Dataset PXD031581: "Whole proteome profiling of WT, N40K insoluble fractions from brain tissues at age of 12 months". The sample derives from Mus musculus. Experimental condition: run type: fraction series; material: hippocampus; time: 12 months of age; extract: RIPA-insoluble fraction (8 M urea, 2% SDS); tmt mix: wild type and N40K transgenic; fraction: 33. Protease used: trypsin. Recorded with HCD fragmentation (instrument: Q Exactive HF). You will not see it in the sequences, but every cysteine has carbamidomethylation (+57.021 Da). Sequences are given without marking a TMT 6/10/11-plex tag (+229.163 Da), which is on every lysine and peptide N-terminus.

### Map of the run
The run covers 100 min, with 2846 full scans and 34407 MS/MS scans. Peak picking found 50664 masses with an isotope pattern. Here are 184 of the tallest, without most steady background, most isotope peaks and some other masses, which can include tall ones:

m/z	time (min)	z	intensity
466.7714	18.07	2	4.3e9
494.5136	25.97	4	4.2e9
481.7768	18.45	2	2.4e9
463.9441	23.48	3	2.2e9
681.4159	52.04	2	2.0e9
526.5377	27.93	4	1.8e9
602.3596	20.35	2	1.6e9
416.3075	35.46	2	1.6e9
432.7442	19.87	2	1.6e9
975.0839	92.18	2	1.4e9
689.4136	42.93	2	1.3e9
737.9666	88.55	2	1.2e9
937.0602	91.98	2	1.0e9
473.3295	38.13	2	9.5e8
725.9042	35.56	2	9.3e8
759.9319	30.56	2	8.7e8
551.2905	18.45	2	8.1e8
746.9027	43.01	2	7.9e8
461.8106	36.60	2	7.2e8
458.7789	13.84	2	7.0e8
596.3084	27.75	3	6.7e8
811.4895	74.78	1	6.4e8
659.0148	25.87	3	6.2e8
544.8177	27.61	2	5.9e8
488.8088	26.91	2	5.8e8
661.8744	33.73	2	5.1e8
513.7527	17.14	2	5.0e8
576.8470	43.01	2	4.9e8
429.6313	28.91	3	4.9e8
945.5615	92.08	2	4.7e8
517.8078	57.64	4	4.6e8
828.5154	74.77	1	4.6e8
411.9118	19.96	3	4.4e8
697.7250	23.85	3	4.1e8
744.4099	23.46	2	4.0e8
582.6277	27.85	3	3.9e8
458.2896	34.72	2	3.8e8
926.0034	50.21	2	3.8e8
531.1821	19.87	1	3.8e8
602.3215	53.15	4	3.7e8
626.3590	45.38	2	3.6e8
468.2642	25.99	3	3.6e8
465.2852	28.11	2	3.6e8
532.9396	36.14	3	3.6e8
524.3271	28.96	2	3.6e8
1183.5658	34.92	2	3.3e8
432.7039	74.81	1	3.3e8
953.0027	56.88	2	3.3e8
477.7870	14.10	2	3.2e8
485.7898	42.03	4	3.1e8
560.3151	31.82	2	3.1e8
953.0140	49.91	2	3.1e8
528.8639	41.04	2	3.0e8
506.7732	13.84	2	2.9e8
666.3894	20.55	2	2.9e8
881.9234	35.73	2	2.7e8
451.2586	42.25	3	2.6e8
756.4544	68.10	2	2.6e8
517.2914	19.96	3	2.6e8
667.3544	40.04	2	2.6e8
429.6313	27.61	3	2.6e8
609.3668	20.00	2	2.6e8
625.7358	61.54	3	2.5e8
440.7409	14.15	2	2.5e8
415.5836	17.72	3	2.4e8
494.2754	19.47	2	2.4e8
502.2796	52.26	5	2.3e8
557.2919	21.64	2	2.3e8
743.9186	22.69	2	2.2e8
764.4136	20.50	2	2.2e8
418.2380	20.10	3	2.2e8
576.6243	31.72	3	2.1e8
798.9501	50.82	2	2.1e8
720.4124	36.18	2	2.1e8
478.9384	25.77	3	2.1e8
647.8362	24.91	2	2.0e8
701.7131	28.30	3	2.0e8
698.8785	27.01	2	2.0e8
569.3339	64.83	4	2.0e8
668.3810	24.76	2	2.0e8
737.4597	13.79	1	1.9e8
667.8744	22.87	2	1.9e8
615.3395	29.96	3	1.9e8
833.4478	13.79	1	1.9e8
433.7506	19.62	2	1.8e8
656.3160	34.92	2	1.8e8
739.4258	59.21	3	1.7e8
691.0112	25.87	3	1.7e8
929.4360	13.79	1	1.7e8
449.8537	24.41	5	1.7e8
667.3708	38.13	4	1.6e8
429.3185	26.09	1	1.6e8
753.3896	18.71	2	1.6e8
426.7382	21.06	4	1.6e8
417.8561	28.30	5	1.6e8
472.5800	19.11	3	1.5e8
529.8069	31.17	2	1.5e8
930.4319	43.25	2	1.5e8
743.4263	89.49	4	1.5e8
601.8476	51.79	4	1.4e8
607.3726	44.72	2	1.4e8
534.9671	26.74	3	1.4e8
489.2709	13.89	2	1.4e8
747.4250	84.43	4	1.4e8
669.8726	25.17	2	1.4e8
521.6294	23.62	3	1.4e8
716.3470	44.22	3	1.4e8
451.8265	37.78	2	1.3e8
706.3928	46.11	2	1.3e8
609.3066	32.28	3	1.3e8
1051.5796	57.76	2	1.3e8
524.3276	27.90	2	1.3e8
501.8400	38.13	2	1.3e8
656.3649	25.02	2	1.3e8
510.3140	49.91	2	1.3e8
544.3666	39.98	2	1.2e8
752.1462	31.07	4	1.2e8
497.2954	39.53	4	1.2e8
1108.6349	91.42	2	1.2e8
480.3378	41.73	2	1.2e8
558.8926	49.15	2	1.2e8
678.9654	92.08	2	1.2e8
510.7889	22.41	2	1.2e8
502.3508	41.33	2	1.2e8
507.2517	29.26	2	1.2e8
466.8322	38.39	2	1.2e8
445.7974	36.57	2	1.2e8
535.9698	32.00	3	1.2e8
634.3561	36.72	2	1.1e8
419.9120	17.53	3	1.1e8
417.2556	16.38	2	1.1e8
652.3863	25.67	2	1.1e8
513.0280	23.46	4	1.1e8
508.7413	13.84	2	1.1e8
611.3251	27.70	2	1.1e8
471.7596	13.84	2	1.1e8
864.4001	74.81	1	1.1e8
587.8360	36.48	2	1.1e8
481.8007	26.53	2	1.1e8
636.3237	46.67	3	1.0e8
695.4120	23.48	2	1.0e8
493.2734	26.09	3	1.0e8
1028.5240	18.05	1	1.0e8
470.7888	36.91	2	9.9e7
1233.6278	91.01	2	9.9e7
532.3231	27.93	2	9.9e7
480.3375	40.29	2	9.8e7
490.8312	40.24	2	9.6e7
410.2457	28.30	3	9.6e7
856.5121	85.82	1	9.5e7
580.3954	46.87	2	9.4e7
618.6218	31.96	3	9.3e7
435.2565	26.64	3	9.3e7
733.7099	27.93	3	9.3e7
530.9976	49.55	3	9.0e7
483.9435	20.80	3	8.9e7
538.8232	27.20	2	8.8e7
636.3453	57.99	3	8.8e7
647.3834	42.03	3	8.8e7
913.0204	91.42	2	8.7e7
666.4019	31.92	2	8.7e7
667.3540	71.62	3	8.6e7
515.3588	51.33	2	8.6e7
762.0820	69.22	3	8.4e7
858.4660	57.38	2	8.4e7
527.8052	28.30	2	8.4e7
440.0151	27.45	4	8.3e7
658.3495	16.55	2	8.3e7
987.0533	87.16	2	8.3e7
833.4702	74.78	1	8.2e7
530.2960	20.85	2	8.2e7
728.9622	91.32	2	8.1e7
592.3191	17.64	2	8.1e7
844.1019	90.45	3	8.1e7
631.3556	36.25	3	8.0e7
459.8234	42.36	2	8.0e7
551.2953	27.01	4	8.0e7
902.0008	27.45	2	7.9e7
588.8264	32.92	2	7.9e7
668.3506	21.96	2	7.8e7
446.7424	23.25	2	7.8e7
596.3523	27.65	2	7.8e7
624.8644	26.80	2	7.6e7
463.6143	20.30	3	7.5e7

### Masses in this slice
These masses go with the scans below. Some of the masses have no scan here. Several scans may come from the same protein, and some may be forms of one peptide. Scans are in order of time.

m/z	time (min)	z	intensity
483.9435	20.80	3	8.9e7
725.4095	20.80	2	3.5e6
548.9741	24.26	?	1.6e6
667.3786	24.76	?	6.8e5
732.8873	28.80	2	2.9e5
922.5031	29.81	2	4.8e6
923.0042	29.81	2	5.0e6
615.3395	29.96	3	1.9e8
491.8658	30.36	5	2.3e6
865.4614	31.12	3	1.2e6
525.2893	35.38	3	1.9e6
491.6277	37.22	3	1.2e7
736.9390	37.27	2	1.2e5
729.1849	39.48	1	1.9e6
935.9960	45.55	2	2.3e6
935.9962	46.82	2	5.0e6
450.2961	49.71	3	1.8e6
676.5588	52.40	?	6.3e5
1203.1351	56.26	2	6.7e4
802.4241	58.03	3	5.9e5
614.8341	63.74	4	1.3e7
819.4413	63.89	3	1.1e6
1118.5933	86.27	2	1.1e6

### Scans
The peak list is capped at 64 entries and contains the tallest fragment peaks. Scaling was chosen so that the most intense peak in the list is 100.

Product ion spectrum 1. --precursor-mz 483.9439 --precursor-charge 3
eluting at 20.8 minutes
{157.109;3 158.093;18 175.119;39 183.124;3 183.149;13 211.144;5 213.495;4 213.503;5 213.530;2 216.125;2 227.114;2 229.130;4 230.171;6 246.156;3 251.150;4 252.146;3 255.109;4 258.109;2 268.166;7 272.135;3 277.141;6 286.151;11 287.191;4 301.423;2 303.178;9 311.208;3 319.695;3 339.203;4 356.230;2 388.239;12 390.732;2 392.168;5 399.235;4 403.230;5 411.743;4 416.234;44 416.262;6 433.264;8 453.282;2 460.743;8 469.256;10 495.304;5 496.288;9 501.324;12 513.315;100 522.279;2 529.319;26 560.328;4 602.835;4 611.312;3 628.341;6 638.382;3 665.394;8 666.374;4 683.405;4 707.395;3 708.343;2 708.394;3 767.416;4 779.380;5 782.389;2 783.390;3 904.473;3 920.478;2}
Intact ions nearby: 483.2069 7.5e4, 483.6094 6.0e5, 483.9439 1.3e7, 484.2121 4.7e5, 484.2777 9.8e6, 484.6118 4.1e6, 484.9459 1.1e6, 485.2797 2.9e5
Top candidate: GELHRDPLGAR
Est. probability: 99%
Protein: IQ motif and SEC7 domain-containing protein 2 (Iqsec2, Q5DU25)
Peaks accounted for:
y1+ +R 175.12
y2+ +A 246.16
y3+ +G 303.18
y4+ +L 416.26
y5+ +P 513.32
y6+ +D 628.34
b1+ +G 287.19
b2+ +E 416.23
b3+ +L 529.32
b4+ +H 666.37
b5++ +R 411.74
b6++ +D 469.26
b9++ +PLG 602.84
y1-H2O+ 157.11
y1-NH3+ 158.09
y2-NH3+ 229.13
y3-NH3+ 286.15
y4-NH3+ 399.24
y5-NH3+ 496.29
y6-NH3+ 611.31
y7-NH3+ 767.42
y8-NH3+ 904.47
b5-NH3++ 403.23
b6-NH3+ 920.48
b6-NH3++ 460.74
a2+ 388.24
a3+ 501.32
a4+ 638.38
int(PL-CO) 183.15
int(PL) 211.14
int(LH) 251.15
int(PLG) 268.17
int(RD) 272.14
int(PLGA) 339.20
int(LHRD) 522.28
tag ion 230.17

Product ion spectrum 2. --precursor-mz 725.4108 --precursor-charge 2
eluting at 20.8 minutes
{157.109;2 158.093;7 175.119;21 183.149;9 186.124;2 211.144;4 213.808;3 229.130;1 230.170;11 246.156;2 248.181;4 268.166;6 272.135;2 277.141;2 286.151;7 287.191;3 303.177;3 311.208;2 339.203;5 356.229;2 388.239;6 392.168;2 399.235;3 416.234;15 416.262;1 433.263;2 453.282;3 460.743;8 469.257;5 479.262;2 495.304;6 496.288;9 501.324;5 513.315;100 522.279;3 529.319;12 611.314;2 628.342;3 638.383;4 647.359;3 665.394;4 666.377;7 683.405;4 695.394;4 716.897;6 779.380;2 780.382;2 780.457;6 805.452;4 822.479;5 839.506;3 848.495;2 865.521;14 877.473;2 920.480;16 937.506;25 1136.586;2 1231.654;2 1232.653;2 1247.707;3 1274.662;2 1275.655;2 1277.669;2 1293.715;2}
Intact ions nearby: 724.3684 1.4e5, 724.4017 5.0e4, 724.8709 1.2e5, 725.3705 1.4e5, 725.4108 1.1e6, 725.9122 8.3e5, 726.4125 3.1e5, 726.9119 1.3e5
Same neutral mass as scan 1, in a different charge state and at about the same time. Recurring here: scan 1's b4+, b6++, y1+, y2+, y3+, y4+, y5+ and y6+.
Top candidate: GELHRDPLGAR
Est. probability: 99%
Protein: IQ motif and SEC7 domain-containing protein 2 (Iqsec2, Q5DU25)
Peaks accounted for:
y1+ +R 175.12
y2+ +A 246.16
y3+ +G 303.18
y4+ +L 416.26
y5+ +P 513.32
y6+ +D 628.34
b1+ +G 287.19
b2+ +E 416.23
b3+ +L 529.32
b4+ +H 666.38
b5+ +R 822.48
b6+ +D 937.51
b6++ 469.26
y1-H2O+ 157.11
y1-NH3+ 158.09
y2-NH3+ 229.13
y3-NH3+ 286.15
y4-NH3+ 399.24
y5-NH3+ 496.29
y6-NH3+ 611.31
b5-NH3+ 805.45
b6-NH3+ 920.48
b6-NH3++ 460.74
a2+ 388.24
a3+ 501.32
a4+ 638.38
parent-NH3++ 716.90
int(PL-CO) 183.15
int(PL) 211.14
int(PLG) 268.17
int(RD) 272.14
int(PLGA) 339.20
int(LHRD) 522.28
tag ion 230.17

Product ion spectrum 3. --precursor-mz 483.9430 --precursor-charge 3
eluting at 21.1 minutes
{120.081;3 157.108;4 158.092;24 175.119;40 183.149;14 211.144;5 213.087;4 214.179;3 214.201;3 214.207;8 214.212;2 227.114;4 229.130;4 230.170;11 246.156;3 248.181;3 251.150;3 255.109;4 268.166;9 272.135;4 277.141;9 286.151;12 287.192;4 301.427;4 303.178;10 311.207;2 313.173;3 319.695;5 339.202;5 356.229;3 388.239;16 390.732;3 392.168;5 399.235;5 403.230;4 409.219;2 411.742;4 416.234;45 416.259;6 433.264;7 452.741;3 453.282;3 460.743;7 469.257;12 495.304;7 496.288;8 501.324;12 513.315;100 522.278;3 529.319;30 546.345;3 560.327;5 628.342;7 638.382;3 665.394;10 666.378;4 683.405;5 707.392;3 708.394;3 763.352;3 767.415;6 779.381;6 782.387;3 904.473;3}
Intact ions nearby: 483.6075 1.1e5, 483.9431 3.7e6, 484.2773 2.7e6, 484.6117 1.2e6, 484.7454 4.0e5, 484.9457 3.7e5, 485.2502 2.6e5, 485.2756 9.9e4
The same neutral mass as scan 2, in a different charge state and at about the same time. Shared peaks include that scan's b4+, b6++, y1+, y2+, y3+, y4+, y5+ and y6+.
Top candidate: GELHRDPLGAR
Est. probability: 99%
Protein: IQ motif and SEC7 domain-containing protein 2 (Iqsec2, Q5DU25)
Peaks accounted for:
y1+ +R 175.12
y2+ +A 246.16
y3+ +G 303.18
y4+ +L 416.26
y5+ +P 513.32
y6+ +D 628.34
b1+ +G 287.19
b2+ +E 416.23
b3+ +L 529.32
b4+ +H 666.38
b5++ +R 411.74
b6++ +D 469.26
y1-H2O+ 157.11
y1-NH3+ 158.09
y2-NH3+ 229.13
y3-NH3+ 286.15
y4-NH3+ 399.24
y5-NH3+ 496.29
y7-NH3+ 767.42
y8-NH3+ 904.47
y8-NH3++ 452.74
b5-NH3++ 403.23
b6-NH3++ 460.74
a2+ 388.24
a3+ 501.32
a4+ 638.38
int(PL-CO) 183.15
int(PL) 211.14
int(DP) 213.09
int(LH) 251.15
int(PLG) 268.17
int(RD) 272.14
int(PLGA) 339.20
int(LHRD) 522.28
tag ion 230.17

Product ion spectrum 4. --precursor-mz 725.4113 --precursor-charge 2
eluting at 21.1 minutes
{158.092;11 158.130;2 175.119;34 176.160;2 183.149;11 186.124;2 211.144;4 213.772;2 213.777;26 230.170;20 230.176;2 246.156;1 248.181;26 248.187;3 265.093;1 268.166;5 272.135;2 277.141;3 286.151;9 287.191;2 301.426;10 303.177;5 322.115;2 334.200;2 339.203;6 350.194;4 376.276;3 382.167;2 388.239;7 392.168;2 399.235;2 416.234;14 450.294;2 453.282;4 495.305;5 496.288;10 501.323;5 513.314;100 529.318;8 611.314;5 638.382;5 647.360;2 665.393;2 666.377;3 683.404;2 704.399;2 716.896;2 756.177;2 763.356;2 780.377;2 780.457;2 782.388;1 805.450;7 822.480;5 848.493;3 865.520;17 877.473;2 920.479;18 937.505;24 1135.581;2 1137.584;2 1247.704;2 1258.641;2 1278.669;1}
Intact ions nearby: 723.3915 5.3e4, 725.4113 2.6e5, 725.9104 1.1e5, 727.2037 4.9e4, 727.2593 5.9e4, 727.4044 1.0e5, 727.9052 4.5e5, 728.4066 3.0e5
Same neutral mass as scan 3, in a different charge state and at about the same time. Recurring here: scan 3's b1+, b2+, b3+, b4+, y1+, y2+, y3+ and y5+.
Top candidate: GELHRDPLGAR
Est. probability: 99%
Protein: IQ motif and SEC7 domain-containing protein 2 (Iqsec2, Q5DU25)
Peaks accounted for:
y1+ +R 175.12
y2+ +A 246.16
y3+ +G 303.18
y5+ +PL 513.31
b1+ +G 287.19
b2+ +E 416.23
b3+ +L 529.32
b4+ +H 666.38
b5+ +R 822.48
b6+ +D 937.51
y1-NH3+ 158.09
y3-NH3+ 286.15
y4-NH3+ 399.24
y5-NH3+ 496.29
y6-NH3+ 611.31
b5-NH3+ 805.45
b6-NH3+ 920.48
a2+ 388.24
a3+ 501.32
a4+ 638.38
parent-NH3++ 716.90
int(PL-CO) 183.15
int(PL) 211.14
int(PLG) 268.17
int(RD) 272.14
int(PLGA) 339.20
tag ion 230.17

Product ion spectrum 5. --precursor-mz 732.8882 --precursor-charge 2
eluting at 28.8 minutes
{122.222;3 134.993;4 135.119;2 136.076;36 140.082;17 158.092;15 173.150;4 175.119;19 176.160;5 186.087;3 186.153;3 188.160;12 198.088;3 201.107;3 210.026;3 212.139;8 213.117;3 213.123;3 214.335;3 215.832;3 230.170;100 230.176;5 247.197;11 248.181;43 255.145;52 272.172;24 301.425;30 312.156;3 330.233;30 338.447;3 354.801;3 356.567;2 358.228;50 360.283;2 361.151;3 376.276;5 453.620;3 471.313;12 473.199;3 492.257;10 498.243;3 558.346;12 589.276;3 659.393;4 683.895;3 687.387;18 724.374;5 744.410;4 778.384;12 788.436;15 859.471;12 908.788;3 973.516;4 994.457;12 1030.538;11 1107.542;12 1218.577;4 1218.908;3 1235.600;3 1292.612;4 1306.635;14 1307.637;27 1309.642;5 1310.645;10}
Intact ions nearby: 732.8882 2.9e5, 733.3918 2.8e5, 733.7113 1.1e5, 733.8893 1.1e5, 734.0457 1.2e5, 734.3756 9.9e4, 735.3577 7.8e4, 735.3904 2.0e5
Top candidate: QLSETANGYPR
Est. probability: 99%
Protein: MNTK1 (Kcnk12, Q76M80)
Peaks accounted for:
y1+ +R 175.12
y2+ +P 272.17
y4+ +GY 492.26
y7+ +TAN 778.38
y9+ +SE 994.46
y10+ +L 1107.54
b1+ +Q 358.23
b2+ +L 471.31
b3+ +S 558.35
b4+ +E 687.39
b5+ +T 788.44
b6+ +A 859.47
b7+ +N 973.52
b8+ +G 1030.54
y1-NH3+ 158.09
y2-NH3+ 255.15
y5-NH3+ 589.28
a1+ 330.23
a4+ 659.39
parent-NH3++ 724.37
int(AN) 186.09
immonium Y 136.08
tag ion 230.17

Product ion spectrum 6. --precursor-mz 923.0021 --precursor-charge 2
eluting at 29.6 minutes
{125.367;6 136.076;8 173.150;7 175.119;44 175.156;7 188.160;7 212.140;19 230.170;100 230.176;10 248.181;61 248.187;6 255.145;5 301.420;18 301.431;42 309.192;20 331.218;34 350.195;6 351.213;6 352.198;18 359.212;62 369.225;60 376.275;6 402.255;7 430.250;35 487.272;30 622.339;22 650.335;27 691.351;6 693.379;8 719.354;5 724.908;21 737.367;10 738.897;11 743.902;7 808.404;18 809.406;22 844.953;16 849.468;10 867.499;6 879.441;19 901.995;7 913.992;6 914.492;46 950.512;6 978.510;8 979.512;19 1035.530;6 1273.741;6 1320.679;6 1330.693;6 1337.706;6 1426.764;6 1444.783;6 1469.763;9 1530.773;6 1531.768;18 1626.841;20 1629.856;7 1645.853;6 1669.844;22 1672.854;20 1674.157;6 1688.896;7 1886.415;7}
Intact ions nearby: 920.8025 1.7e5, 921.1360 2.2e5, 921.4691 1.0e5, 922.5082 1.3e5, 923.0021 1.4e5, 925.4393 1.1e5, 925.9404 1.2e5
Top candidate: EAGYSAAVGVGQRPPR selected as M+1
Est. probability: 85%
Next best: another sequence or form, probability 15%
Protein: IQ motif and SEC7 domain-containing protein 2 (Iqsec2, Q5DU25)
Peaks accounted for:
y1+ +R 175.12
y3+ +PP 369.23
b1+ +E 359.21
b2+ +A 430.25
b3+ +G 487.27
b4+ +Y 650.34
b5+ +S 737.37
b6+ +A 808.40
b7+ +A 879.44
b8+ +V 978.51
b9+ +G 1035.53
y2-NH3+ 255.15
y3-H2O+ 351.21
y3-NH3+ 352.20
y6-NH3+ 693.38
y8-NH3+ 849.47
b5-H2O+ 719.35
a1+ 331.22
a2+ 402.26
a4+ 622.34
a8+ 950.51
parent-NH3++ 913.99
immonium Y 136.08
tag ion 230.17
b6+ 13C 809.41
parent-NH3++ 13C 914.49
b8+ 13C 979.51

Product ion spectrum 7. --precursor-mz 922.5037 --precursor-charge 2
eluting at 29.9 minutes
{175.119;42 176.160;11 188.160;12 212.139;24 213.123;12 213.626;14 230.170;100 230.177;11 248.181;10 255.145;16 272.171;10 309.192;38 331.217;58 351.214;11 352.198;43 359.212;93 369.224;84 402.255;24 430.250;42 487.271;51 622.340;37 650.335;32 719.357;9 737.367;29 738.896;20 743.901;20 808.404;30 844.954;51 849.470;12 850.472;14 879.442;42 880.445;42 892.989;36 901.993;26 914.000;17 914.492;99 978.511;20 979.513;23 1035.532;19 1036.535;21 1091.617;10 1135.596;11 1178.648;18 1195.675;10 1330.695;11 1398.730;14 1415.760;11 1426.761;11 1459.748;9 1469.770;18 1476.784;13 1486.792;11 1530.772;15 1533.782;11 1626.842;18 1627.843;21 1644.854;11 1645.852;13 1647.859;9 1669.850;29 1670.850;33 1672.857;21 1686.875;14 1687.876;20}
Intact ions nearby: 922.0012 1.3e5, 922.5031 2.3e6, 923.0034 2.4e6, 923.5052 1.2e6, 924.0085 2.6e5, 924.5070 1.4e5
Top candidate: EAGYSAAVGVGQRPPR
Est. probability: 99%
Protein: IQ motif and SEC7 domain-containing protein 2 (Iqsec2, Q5DU25)
Peaks accounted for:
y1+ +R 175.12
y2+ +P 272.17
y3+ +P 369.22
b1+ +E 359.21
b2+ +A 430.25
b3+ +G 487.27
b4+ +Y 650.34
b5+ +S 737.37
b6+ +A 808.40
b7+ +A 879.44
b8+ +V 978.51
b9+ +G 1035.53
y2-NH3+ 255.15
y3-H2O+ 351.21
y3-NH3+ 352.20
y8-NH3+ 849.47
b5-H2O+ 719.36
a1+ 331.22
a2+ 402.26
a4+ 622.34
tag ion 230.17
b7+ 13C 880.45
b8+ 13C 979.51
b9+ 13C 1036.54

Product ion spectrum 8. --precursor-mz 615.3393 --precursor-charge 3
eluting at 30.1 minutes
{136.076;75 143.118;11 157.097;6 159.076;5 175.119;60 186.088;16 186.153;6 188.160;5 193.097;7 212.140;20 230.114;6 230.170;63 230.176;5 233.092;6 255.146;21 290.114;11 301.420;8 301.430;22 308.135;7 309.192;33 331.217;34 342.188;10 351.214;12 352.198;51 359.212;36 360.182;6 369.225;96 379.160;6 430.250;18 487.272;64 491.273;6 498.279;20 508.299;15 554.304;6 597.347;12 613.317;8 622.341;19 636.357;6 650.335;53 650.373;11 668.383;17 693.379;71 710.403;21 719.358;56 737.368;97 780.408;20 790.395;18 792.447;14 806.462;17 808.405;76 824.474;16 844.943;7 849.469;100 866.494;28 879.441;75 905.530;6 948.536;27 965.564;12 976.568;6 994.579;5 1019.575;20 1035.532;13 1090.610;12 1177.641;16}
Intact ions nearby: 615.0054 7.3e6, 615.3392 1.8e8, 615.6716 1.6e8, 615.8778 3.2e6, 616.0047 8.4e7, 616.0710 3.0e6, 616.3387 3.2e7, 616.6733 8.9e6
Same neutral mass as scan 7, in a different charge state and at about the same time. Recurring here: scan 7's b3+, b4+, b5+, b6+, b7+, b9+, y1+ and y3+.
Top candidate: EAGYSAAVGVGQRPPR
Est. probability: 99%
Protein: IQ motif and SEC7 domain-containing protein 2 (Iqsec2, Q5DU25)
Peaks accounted for:
y1+ +R 175.12
y3+ +PP 369.23
y6+ +GQR 710.40
y8+ +GV 866.49
y9+ +V 965.56
b1+ +E 359.21
b2+ +A 430.25
b3+ +G 487.27
b4+ +Y 650.34
b5+ +S 737.37
b6+ +A 808.41
b7+ +A 879.44
b9+ +VG 1035.53
y2-NH3+ 255.15
y3-H2O+ 351.21
y3-NH3+ 352.20
y4-NH3+ 508.30
y5-NH3+ 636.36
y6-NH3+ 693.38
y7-NH3+ 792.45
y8-NH3+ 849.47
y9-NH3+ 948.54
y10-NH3+ 1019.58
y11-NH3+ 1090.61
y12-NH3+ 1177.64
b5-H2O+ 719.36
b6-H2O+ 790.40
a1+ 331.22
a4+ 622.34
a6+ 780.41
int(VG) 157.10
int(SA) 159.08
int(GQ) 186.09
int(SAA) 230.11
int(GQR) 342.19
int(AGYS) 379.16
immonium Y 136.08
tag ion 230.17

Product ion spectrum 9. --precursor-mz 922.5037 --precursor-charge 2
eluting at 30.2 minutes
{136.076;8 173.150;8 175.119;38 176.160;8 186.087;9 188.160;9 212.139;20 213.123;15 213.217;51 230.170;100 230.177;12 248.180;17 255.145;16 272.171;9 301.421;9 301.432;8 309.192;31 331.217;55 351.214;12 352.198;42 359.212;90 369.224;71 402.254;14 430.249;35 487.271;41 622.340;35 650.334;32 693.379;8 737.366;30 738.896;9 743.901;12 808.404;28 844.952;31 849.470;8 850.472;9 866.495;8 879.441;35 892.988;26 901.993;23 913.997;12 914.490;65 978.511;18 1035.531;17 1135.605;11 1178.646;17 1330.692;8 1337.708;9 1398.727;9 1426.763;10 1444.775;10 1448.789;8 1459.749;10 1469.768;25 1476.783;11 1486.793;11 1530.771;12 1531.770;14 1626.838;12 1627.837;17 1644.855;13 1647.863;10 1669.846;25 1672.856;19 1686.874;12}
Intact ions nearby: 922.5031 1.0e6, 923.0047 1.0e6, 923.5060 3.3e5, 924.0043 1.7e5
The same precursor as scan 7 and at about the same time. Shared peaks include that scan's b5+, b6+, b7+, b8+, b9+, y1+, y2+ and y3+.
Top candidate: EAGYSAAVGVGQRPPR
Est. probability: 99%
Protein: IQ motif and SEC7 domain-containing protein 2 (Iqsec2, Q5DU25)
Peaks accounted for:
y1+ +R 175.12
y2+ +P 272.17
y3+ +P 369.22
y8+ 866.50
b1+ +E 359.21
b2+ +A 430.25
b3+ +G 487.27
b4+ +Y 650.33
b5+ +S 737.37
b6+ +A 808.40
b7+ +A 879.44
b8+ +V 978.51
b9+ +G 1035.53
y2-NH3+ 255.15
y3-H2O+ 351.21
y3-NH3+ 352.20
y6-NH3+ 693.38
y8-NH3+ 849.47
a1+ 331.22
a2+ 402.25
a4+ 622.34
parent-NH3++ 914.00
int(GQ) 186.09
immonium Y 136.08
tag ion 230.17

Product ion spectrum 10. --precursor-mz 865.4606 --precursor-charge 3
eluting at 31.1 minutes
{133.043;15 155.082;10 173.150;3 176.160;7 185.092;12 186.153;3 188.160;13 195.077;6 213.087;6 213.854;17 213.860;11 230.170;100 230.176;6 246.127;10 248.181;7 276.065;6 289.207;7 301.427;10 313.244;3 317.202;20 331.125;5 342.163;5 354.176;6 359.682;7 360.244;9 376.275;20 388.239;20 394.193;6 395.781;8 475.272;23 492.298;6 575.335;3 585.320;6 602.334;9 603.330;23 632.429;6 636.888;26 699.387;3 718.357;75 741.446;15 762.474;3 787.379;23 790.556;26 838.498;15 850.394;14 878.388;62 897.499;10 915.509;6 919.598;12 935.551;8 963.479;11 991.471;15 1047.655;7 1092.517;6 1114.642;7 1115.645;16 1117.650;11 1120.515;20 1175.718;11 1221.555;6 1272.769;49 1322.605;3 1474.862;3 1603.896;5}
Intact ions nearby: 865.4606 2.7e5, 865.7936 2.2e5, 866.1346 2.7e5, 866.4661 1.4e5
Top candidate: SASQDCIETTPGAQEGKK
Est. probability: 99%
Protein: Amyloid-beta A4 precursor protein-binding family A member 2 (Apba2, P98084)
Peaks accounted for:
y1+ +K 376.28
y3+ +GK 790.56
y3++ 395.78
y4+ +E 919.60
y5+ +Q 1047.66
y7+ +GA 1175.72
y8+ +P 1272.77
y8++ 636.89
y10+ +TT 1474.86
y11+ +E 1603.90
b1+ +S 317.20
b2+ +A 388.24
b3+ +S 475.27
b4+ +Q 603.33
b5+ +D 718.36
b6+ +C 878.39
b7+ +I 991.47
b8+ +E 1120.52
b9+ +T 1221.56
b10+ +T 1322.61
b4-H2O+ 585.32
a1+ 289.21
a2+ 360.24
a4+ 575.34
a6+ 850.39
a7+ 963.48
a8+ 1092.52
int(PG) 155.08
int(DC) 276.07
int(SQD) 331.13
int(PGAQ) 354.18
immonium C(cam) 133.04
tag ion 230.17

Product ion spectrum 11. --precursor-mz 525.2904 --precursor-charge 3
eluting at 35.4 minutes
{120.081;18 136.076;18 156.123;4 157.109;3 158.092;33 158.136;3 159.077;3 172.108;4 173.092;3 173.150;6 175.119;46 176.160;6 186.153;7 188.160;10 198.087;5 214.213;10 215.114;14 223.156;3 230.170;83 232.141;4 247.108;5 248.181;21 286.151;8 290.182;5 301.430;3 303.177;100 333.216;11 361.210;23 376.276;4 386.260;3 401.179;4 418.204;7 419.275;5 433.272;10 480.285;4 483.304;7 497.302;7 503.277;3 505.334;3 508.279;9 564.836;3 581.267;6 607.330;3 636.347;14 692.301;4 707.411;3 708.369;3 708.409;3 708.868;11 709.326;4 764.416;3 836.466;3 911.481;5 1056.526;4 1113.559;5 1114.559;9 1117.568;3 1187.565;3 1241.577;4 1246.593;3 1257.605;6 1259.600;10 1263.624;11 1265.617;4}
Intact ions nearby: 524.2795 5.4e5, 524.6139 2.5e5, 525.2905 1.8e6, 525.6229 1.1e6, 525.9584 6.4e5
Top candidate: MFKQYDAGR
Est. probability: 99%
Protein: EF-hand domain-containing protein D2 (Efhd2, Q9D8Y0)
Peaks accounted for:
y1+ +R 175.12
y2+ +G 232.14
y3+ +A 303.18
y4+ +D 418.20
y5+ +Y 581.27
y6+ +Q 709.33
y8++ +FK 607.33
b1+ +M 361.21
b2+ +F 508.28
b3++ +K 433.27
b4++ +Q 497.30
b6++ +YD 636.35
y1-H2O+ 157.11
y1-NH3+ 158.09
y2-NH3+ 215.11
y3-NH3+ 286.15
y4-NH3+ 401.18
y6-NH3+ 692.30
a1+ 333.22
a2+ 480.29
int(FK) 505.33
int(KQYD) 764.42
immonium F 120.08
immonium Y 136.08
tag ion 230.17

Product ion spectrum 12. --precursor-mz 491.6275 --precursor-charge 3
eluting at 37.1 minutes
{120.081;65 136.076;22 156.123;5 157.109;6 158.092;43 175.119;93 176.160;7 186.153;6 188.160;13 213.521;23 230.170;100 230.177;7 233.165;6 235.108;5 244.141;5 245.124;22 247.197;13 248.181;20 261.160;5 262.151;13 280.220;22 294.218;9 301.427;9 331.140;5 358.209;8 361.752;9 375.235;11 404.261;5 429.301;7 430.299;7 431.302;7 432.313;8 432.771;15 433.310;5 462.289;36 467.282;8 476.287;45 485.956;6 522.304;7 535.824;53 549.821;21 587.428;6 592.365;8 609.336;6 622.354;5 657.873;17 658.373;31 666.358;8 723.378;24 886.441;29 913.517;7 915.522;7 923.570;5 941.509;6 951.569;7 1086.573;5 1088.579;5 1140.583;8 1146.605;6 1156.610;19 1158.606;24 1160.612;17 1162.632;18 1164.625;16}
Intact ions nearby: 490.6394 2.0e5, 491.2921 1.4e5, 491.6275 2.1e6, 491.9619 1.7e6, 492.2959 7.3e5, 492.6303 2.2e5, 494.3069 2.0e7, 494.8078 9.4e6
Top candidate: KYGGSFLSR
Est. probability: 99%
Protein: IQ motif and SEC7 domain-containing protein 2 (Iqsec2, Q5DU25)
Peaks accounted for:
y1+ +R 175.12
y2+ +S 262.15
y3+ +L 375.24
y4+ +F 522.30
y5+ +S 609.34
y6+ +G 666.36
y7+ +G 723.38
y8+ +Y 886.44
b1+ +K 587.43
b1++ 294.22
b3++ +YG 404.26
b4++ +G 432.77
b5+ +S 951.57
b5++ 476.29
b6++ +F 549.82
y1-H2O+ 157.11
y1-NH3+ 158.09
y2-H2O+ 244.14
y2-NH3+ 245.12
y3-NH3+ 358.21
b5-H2O++ 467.28
a5+ 923.57
int(FL-CO) 233.17
int(SF) 235.11
int(FL) 261.16
immonium F 120.08
immonium Y 136.08
tag ion 230.17

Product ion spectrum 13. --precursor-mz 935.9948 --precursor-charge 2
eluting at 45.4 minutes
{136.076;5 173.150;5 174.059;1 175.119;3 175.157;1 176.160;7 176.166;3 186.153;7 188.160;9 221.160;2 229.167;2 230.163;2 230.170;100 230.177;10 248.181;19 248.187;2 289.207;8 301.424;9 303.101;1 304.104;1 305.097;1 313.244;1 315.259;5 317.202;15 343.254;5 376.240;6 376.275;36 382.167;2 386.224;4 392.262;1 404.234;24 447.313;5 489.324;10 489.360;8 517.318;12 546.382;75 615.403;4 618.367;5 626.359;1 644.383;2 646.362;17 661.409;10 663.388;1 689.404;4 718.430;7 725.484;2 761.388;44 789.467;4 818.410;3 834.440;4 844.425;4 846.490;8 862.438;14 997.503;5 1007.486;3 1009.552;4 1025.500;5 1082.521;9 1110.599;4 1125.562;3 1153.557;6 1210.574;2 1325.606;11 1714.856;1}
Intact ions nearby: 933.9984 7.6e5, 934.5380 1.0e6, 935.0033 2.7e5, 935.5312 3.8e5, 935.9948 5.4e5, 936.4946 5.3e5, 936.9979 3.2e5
Top candidate: SSLEDTYGAGDGLK
Est. probability: 99%
Protein: IQ motif and SEC7 domain-containing protein 2 (Iqsec2, Q5DU25)
Peaks accounted for:
y1+ +K 376.28
y2+ +L 489.36
y3+ +G 546.38
y4+ +D 661.41
y5+ +G 718.43
y6+ +A 789.47
y7+ +G 846.49
y8+ +Y 1009.55
y9+ +T 1110.60
b1+ +S 317.20
b2+ +S 404.23
b3+ +L 517.32
b4+ +E 646.36
b5+ +D 761.39
b6+ +T 862.44
b7+ +Y 1025.50
b8+ +G 1082.52
b9+ +A 1153.56
b10+ +G 1210.57
b11+ +D 1325.61
y4-NH3+ 644.38
b2-H2O+ 386.22
b6-H2O+ 844.43
b7-H2O+ 1007.49
a1+ 289.21
a2+ 376.24
a3+ 489.32
a4+ 618.37
a6+ 834.44
a7+ 997.50
a9+ 1125.56
immonium Y 136.08
tag ion 230.17

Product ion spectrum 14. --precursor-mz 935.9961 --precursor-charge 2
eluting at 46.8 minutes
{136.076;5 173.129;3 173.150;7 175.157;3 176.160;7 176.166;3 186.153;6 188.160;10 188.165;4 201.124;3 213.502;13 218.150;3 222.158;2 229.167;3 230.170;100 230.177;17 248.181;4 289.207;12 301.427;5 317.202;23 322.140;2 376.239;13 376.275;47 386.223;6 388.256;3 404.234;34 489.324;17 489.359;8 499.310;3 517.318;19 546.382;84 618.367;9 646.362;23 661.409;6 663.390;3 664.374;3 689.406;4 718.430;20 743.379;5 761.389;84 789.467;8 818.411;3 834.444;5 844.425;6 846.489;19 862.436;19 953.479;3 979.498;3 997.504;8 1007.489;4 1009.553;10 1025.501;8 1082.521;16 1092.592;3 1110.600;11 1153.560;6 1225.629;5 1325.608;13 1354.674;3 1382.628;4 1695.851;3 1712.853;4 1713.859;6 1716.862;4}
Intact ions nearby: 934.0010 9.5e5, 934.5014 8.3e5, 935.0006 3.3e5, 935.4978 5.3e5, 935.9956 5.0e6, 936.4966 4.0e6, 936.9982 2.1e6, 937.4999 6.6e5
Same precursor as scan 13. Recurring here: scan 13's y2+, y3+, y4+, y5+, y6+, y7+, y8+ and y9+.
Top candidate: SSLEDTYGAGDGLK
Est. probability: 99%
Protein: IQ motif and SEC7 domain-containing protein 2 (Iqsec2, Q5DU25)
Peaks accounted for:
y1+ +K 376.28
y2+ +L 489.36
y3+ +G 546.38
y4+ +D 661.41
y5+ +G 718.43
y6+ +A 789.47
y7+ +G 846.49
y8+ +Y 1009.55
y9+ +T 1110.60
y10+ +D 1225.63
y11+ +E 1354.67
b1+ +S 317.20
b2+ +S 404.23
b3+ +L 517.32
b4+ +E 646.36
b5+ +D 761.39
b6+ +T 862.44
b7+ +Y 1025.50
b8+ +G 1082.52
b9+ +A 1153.56
b11+ +GD 1325.61
b12+ +G 1382.63
y9-H2O+ 1092.59
b2-H2O+ 386.22
b3-H2O+ 499.31
b5-H2O+ 743.38
b6-H2O+ 844.43
b7-H2O+ 1007.49
a1+ 289.21
a2+ 376.24
a3+ 489.32
a4+ 618.37
a6+ 834.44
a7+ 997.50
int(SL-CO) 173.13
int(SL) 201.12
int(TYG) 322.14
immonium Y 136.08
tag ion 230.17

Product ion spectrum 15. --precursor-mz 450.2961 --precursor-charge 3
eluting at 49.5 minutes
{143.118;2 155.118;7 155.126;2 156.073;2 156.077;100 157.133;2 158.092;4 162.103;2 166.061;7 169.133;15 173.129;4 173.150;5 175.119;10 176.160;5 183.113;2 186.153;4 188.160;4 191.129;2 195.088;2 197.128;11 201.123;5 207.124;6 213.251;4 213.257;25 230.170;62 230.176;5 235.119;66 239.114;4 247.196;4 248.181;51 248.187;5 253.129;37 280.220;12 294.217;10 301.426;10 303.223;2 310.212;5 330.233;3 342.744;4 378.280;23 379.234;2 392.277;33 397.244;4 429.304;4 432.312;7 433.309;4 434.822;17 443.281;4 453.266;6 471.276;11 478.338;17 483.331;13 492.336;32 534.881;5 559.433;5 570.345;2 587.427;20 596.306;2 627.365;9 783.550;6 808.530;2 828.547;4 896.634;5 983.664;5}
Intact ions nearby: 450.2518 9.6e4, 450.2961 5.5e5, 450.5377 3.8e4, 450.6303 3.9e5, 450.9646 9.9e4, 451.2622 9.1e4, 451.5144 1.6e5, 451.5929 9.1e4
Top candidate: KPVLSLPH
Est. probability: 99%
Protein: IQ motif and SEC7 domain-containing protein 2 (Iqsec2, Q5DU25)
Peaks accounted for:
y1+ +H 156.08
y2+ +P 253.13
b1+ +K 587.43
b1++ 294.22
b2++ +P 342.74
b3+ +V 783.55
b3++ 392.28
b4+ +L 896.63
b5+ +S 983.66
b5++ 492.34
y2-H2O+ 235.12
b5-H2O++ 483.33
a1+ 559.43
int(PVL) 310.21
int(PVLS) 397.24
tag ion 230.17

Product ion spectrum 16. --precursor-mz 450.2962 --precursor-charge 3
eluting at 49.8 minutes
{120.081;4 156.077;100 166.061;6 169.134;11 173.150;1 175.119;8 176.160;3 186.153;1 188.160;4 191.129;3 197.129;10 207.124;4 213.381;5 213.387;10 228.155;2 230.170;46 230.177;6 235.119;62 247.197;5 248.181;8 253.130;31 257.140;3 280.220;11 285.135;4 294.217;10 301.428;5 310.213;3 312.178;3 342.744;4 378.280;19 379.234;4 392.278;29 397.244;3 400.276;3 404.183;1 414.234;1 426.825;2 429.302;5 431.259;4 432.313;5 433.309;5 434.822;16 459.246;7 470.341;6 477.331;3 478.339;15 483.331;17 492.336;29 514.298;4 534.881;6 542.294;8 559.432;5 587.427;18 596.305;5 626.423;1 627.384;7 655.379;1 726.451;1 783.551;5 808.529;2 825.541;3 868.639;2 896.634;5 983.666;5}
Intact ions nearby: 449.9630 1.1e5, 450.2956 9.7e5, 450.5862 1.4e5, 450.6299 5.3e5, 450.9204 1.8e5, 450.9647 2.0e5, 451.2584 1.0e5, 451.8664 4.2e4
The same precursor as scan 15 and at about the same time. Recurring here: scan 15's b2++, b3+, b3++, b4+, b5+, b5++, y1+ and y2+.
Top candidate: KPVLSLPH
Est. probability: 99%
Protein: IQ motif and SEC7 domain-containing protein 2 (Iqsec2, Q5DU25)
Peaks accounted for:
y1+ +H 156.08
y2+ +P 253.13
b1+ +K 587.43
b1++ 294.22
b2++ +P 342.74
b3+ +V 783.55
b3++ 392.28
b4+ +L 896.63
b5+ +S 983.67
b5++ 492.34
y2-H2O+ 235.12
b5-H2O++ 483.33
a1+ 559.43
a4+ 868.64
int(PV-CO) 169.13
int(PV) 197.13
int(PVL) 310.21
int(PVLS) 397.24
tag ion 230.17

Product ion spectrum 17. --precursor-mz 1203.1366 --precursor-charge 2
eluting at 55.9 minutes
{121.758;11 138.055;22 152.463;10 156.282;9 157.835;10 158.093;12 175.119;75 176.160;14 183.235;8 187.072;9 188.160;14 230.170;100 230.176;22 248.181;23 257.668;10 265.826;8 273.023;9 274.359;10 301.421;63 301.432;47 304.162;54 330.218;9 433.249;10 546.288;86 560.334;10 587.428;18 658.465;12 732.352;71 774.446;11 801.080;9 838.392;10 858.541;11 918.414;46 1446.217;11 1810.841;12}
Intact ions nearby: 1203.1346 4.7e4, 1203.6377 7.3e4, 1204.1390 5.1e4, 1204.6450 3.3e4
Top candidate: KAEATASALADADADLEER
Est. probability: 90%
Protein: Charged multivesicular body protein 2a (Chmp2a, Q9DB34)
Peaks accounted for:
y1+ +R 175.12
y2+ +E 304.16
y4+ +LE 546.29
y6+ +AD 732.35
y8+ +AD 918.41
b1+ +K 587.43
b2+ +A 658.47
b4+ +EA 858.54
y1-NH3+ 158.09
int(AD) 187.07
tag ion 230.17

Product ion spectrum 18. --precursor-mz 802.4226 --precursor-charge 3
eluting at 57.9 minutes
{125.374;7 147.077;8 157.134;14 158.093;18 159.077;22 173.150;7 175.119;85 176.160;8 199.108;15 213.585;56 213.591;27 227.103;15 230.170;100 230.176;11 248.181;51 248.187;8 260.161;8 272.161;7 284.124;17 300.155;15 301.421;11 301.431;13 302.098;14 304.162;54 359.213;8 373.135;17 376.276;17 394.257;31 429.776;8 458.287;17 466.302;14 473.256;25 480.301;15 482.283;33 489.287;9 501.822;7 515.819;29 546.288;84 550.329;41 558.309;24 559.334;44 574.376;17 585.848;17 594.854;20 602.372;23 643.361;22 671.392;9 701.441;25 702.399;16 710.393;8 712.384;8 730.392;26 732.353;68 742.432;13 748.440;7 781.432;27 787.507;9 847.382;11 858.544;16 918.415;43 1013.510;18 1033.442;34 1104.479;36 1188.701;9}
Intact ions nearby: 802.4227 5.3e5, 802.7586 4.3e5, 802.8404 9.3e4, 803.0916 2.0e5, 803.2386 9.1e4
The same neutral mass as scan 17, at another charge, but 2 min later. The peaks in common include that scan's b4+, y1+, y2+, y4+, y6+ and y8+.
Top candidate: KAEATASALADADADLEER
Est. probability: 99%
Protein: Charged multivesicular body protein 2a (Chmp2a, Q9DB34)
Peaks accounted for:
y1+ +R 175.12
y2+ +E 304.16
y4+ +LE 546.29
y6+ +AD 732.35
y7+ +D 847.38
y8+ +A 918.42
y9+ +D 1033.44
y10+ +A 1104.48
b3+ +KAE 787.51
b3++ 394.26
b4+ +A 858.54
b4++ 429.78
b5++ +T 480.30
b6++ +A 515.82
b7++ +S 559.33
b8+ +A 1188.70
b8++ 594.85
y1-NH3+ 158.09
b7-H2O++ 550.33
b8-H2O++ 585.85
int(AS) 159.08
int(SAL) 272.16
int(LAD) 300.16
int(DAD) 302.10
int(ADAD) 373.14
tag ion 230.17

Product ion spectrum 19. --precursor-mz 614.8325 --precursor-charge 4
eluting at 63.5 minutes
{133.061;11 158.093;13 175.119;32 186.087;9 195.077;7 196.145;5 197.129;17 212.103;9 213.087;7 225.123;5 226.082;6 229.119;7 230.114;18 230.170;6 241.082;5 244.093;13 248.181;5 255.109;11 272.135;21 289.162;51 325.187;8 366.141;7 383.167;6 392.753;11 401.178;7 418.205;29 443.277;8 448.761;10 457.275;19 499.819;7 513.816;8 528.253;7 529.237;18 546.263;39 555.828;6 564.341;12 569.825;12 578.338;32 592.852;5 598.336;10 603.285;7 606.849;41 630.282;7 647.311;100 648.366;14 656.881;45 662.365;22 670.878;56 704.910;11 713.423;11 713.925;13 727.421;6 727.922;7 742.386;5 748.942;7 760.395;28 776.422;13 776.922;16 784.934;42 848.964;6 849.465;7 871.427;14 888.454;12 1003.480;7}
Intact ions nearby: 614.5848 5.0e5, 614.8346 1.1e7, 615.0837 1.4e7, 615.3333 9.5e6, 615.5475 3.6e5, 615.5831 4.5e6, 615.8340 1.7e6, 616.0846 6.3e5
Top candidate: RRIEELEGQLDQLTQENR
Est. probability: 99%
Protein: IQ motif and SEC7 domain-containing protein 2 (Iqsec2, Q5DU25)
Peaks accounted for:
y1+ +R 175.12
y2+ +N 289.16
y3+ +E 418.21
y4+ +Q 546.26
y5+ +T 647.31
y6+ +L 760.40
y7+ +Q 888.45
y8+ +D 1003.48
b4++ 392.75
b5++ +E 457.28
b6++ +L 513.82
b7++ +E 578.34
b8++ +G 606.85
b9++ +Q 670.88
b10++ +L 727.42
b11++ +D 784.93
b12++ +Q 848.96
y1-NH3+ 158.09
y2-NH3+ 272.14
y3-NH3+ 401.18
y4-H2O+ 528.25
y4-NH3+ 529.24
y5-NH3+ 630.28
y6-H2O+ 742.39
y7-NH3+ 871.43
b5-NH3++ 448.76
b7-NH3++ 569.83
b8-NH3++ 598.34
b9-NH3++ 662.37
b11-NH3++ 776.42
int(GQ) 186.09
int(TQ-H2O) 212.10
int(LD) 229.12
int(TQ) 230.11
int(DQ) 244.09
tag ion 230.17
b10++ 13C 727.92
b11-NH3++ 13C 776.92
b12++ 13C 849.47

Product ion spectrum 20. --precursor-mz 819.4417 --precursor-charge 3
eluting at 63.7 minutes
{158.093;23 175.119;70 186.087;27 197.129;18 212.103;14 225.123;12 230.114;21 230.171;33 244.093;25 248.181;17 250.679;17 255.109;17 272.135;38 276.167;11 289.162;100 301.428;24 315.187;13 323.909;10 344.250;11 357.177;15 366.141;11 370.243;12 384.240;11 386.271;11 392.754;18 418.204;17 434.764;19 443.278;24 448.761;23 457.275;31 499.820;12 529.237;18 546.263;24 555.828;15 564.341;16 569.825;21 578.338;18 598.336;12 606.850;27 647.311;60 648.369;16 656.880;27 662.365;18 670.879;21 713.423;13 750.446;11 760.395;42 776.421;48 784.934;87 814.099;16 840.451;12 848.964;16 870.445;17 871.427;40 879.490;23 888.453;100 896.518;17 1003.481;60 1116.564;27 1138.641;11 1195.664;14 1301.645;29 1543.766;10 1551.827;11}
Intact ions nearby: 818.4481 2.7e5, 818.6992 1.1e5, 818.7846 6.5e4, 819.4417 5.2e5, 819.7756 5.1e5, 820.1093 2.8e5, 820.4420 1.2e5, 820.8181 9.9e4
The same neutral mass as scan 19, at another charge and at about the same time. The peaks in common include that scan's y1+, y2+, y3+, y4+, y5+, y6+, y7+ and y8+.
Top candidate: RRIEELEGQLDQLTQENR
Est. probability: 99%
Protein: IQ motif and SEC7 domain-containing protein 2 (Iqsec2, Q5DU25)
Peaks accounted for:
y1+ +R 175.12
y2+ +N 289.16
y3+ +E 418.20
y4+ +Q 546.26
y5+ +T 647.31
y6+ +L 760.40
y7+ +Q 888.45
y8+ +D 1003.48
y9+ +L 1116.56
y11+ +GQ 1301.65
y13+ +LE 1543.77
b1+ +R 386.27
b4++ +RIE 392.75
b5++ +E 457.28
b7++ +LE 578.34
b8++ +G 606.85
b9++ +Q 670.88
b11++ +LD 784.93
b12++ +Q 848.96
y1-NH3+ 158.09
y2-NH3+ 272.14
y4-NH3+ 529.24
y7-H2O+ 870.45
y7-NH3+ 871.43
b4-NH3++ 384.24
b5-NH3+ 896.52
b5-NH3++ 448.76
b7-NH3+ 1138.64
b7-NH3++ 569.83
b8-NH3+ 1195.66
b8-NH3++ 598.34
b9-NH3++ 662.37
b11-NH3+ 1551.83
b11-NH3++ 776.42
b12-NH3++ 840.45
int(GQ) 186.09
int(TQ-H2O) 212.10
int(TQ) 230.11
int(DQ) 244.09
int(QLD) 357.18
tag ion 230.17

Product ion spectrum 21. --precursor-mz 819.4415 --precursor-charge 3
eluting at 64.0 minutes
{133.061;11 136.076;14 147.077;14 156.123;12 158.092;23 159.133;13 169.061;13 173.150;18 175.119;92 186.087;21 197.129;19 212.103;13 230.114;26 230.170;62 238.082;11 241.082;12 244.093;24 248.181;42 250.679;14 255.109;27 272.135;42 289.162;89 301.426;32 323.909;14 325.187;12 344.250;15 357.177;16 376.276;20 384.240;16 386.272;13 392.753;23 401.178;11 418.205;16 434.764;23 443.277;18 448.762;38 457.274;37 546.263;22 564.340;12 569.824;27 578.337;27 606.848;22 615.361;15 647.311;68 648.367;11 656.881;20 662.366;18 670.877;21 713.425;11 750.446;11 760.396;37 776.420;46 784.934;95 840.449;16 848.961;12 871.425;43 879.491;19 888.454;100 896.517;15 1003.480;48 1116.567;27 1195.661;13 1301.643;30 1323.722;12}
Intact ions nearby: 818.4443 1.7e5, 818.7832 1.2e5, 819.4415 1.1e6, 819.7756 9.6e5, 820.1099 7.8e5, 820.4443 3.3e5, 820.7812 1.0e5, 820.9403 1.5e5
The same precursor as scan 20 and at about the same time. The peaks in common include scan 20's y3+, y4+, y5+, y6+, y7+, y8+, y9+ and y11+.
Top candidate: RRIEELEGQLDQLTQENR
Est. probability: 99%
Protein: IQ motif and SEC7 domain-containing protein 2 (Iqsec2, Q5DU25)
Peaks accounted for:
y1+ +R 175.12
y2+ +N 289.16
y3+ +E 418.21
y4+ +Q 546.26
y5+ +T 647.31
y6+ +L 760.40
y7+ +Q 888.45
y8+ +D 1003.48
y9+ +L 1116.57
y11+ +GQ 1301.64
b1+ +R 386.27
b4++ +RIE 392.75
b5++ +E 457.27
b7++ +LE 578.34
b8++ +G 606.85
b9++ +Q 670.88
b11++ +LD 784.93
b12++ +Q 848.96
y1-NH3+ 158.09
y2-NH3+ 272.14
y3-NH3+ 401.18
y7-NH3+ 871.43
b4-NH3++ 384.24
b5-NH3+ 896.52
b5-NH3++ 448.76
b7-NH3++ 569.82
b8-NH3+ 1195.66
b9-NH3+ 1323.72
b9-NH3++ 662.37
b11-NH3++ 776.42
b12-NH3++ 840.45
int(GQ) 186.09
int(TQ-H2O) 212.10
int(TQ) 230.11
int(DQ) 244.09
int(QLD) 357.18
tag ion 230.17

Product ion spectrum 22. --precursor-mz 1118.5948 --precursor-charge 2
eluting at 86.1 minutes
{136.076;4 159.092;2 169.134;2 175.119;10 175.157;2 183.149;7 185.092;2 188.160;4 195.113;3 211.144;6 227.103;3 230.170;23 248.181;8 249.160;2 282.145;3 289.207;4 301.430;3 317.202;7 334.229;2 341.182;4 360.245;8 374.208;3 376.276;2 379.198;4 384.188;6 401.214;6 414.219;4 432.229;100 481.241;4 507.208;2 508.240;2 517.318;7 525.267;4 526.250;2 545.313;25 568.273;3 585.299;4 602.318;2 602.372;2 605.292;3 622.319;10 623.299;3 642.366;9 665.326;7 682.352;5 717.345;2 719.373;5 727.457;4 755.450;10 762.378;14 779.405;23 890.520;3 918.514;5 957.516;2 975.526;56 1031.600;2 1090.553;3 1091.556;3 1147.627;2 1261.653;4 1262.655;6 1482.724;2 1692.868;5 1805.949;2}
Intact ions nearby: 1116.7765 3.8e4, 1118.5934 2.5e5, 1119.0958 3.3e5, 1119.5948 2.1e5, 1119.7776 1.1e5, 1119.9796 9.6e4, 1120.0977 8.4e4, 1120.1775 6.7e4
Top candidate: SDLPLYLDDPVPPPSPER
Est. probability: 99%
Protein: IQ motif and SEC7 domain-containing protein 2 (Iqsec2, Q5DU25)
Peaks accounted for:
y1+ +R 175.12
y3+ +PE 401.21
y5+ +PS 585.30
y6+ +P 682.35
y7+ +P 779.41
y9+ +PV 975.53
y10+ +D 1090.55
b1+ +S 317.20
b2+ +D 432.23
b3+ +L 545.31
b4+ +P 642.37
b5+ +L 755.45
b6+ +Y 918.51
b7+ +L 1031.60
b9+ +DD 1261.65
y3-NH3+ 384.19
y5-NH3+ 568.27
y6-NH3+ 665.33
y7-NH3+ 762.38
y9-H2O+ 957.52
b2-H2O+ 414.22
a1+ 289.21
a3+ 517.32
a5+ 727.46
a6+ 890.52
int(LP-CO) 183.15
int(PS) 185.09
int(PP) 195.11
int(LP) 211.14
int(PE) 227.10
int(PPS) 282.15
int(PLY) 374.21
int(PPPS) 379.20
int(YLDD) 507.21
int(PPSPE) 508.24
int(PLYLD) 602.32
int(PPPSPE) 605.29
int(PLYLDD) 717.35
immonium Y 136.08
tag ion 230.17
y10+ 13C 1091.56
b9+ 13C 1262.66

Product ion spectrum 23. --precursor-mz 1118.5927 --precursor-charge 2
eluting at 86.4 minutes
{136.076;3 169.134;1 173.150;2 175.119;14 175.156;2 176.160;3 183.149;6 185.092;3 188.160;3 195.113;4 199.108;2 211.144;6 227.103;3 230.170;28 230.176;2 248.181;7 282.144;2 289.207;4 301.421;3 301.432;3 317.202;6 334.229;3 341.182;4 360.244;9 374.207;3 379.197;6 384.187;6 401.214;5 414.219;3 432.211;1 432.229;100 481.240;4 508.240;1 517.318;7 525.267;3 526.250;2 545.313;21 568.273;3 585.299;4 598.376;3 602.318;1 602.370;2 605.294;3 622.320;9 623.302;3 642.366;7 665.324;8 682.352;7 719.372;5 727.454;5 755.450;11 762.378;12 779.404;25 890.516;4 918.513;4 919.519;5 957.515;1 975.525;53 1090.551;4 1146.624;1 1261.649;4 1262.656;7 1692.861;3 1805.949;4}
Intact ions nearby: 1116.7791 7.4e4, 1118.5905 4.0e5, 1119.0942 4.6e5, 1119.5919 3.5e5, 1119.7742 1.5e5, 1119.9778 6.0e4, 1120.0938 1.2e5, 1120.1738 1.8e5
Same precursor as scan 22 and at about the same time. Shared peaks include scan 22's b9+, y1+, y3+, y5+, y6+, y7+, y9+ and y10+.
Top candidate: SDLPLYLDDPVPPPSPER
Est. probability: 99%
Protein: IQ motif and SEC7 domain-containing protein 2 (Iqsec2, Q5DU25)
Peaks accounted for:
y1+ +R 175.12
y3+ +PE 401.21
y5+ +PS 585.30
y6+ +P 682.35
y7+ +P 779.40
y9+ +PV 975.53
y10+ +D 1090.55
b1+ +S 317.20
b2+ +D 432.23
b3+ +L 545.31
b4+ +P 642.37
b5+ +L 755.45
b6+ +Y 918.51
b8+ +LD 1146.62
b9+ +D 1261.65
y3-NH3+ 384.19
y5-NH3+ 568.27
y6-NH3+ 665.32
y7-NH3+ 762.38
y9-H2O+ 957.52
b2-H2O+ 414.22
a1+ 289.21
a3+ 517.32
a5+ 727.45
a6+ 890.52
int(LP-CO) 183.15
int(PS) 185.09
int(PP) 195.11
int(PE-CO) 199.11
int(LP) 211.14
int(PE) 227.10
int(PPS) 282.14
int(PLY) 374.21
int(PPPS) 379.20
int(PPSPE) 508.24
int(PLYLD) 602.32
int(PPPSPE) 605.29
immonium Y 136.08
tag ion 230.17

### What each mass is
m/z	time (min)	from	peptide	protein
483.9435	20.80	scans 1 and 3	GELHRDPLGAR	Iqsec2
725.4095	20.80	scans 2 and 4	GELHRDPLGAR	Iqsec2
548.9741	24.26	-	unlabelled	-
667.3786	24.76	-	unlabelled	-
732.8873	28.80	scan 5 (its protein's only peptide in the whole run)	QLSETANGYPR	Kcnk12 (rests on one peptide)
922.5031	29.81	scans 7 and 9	EAGYSAAVGVGQRPPR	Iqsec2
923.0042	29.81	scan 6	EAGYSAAVGVGQRPPR selected as M+1	Iqsec2
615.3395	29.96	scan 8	EAGYSAAVGVGQRPPR	Iqsec2
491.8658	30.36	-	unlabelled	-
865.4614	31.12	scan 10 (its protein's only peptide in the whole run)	SASQDCIETTPGAQEGKK	Apba2 (rests on one peptide)
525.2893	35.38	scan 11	MFKQYDAGR	Efhd2
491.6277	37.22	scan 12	KYGGSFLSR	Iqsec2
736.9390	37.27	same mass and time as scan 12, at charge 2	KYGGSFLSR	Iqsec2
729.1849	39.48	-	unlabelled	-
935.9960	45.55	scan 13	SSLEDTYGAGDGLK	Iqsec2
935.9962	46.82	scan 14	SSLEDTYGAGDGLK	Iqsec2
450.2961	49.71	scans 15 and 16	KPVLSLPH	Iqsec2
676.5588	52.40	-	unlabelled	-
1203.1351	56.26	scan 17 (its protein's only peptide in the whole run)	KAEATASALADADADLEER	Chmp2a (rests on one peptide)
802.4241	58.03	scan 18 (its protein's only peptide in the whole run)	KAEATASALADADADLEER	Chmp2a (rests on one peptide)
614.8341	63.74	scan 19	RRIEELEGQLDQLTQENR	Iqsec2
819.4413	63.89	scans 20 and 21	RRIEELEGQLDQLTQENR	Iqsec2
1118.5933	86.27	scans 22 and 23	SDLPLYLDDPVPPPSPER	Iqsec2

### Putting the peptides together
- Scans 1, 2, 3, 4, 6, 7, 8, 9, 12, 13, 14, 15, 16, 19, 20, 21, 22 and 23: 7 peptides of IQ motif and SEC7 domain-containing protein 2 (Iqsec2, Q5DU25). These scans cover residues 42-59, 70-80, 185-200, 330-338, 504-521, 952-959 and 1113-1126 of its 1478 residues.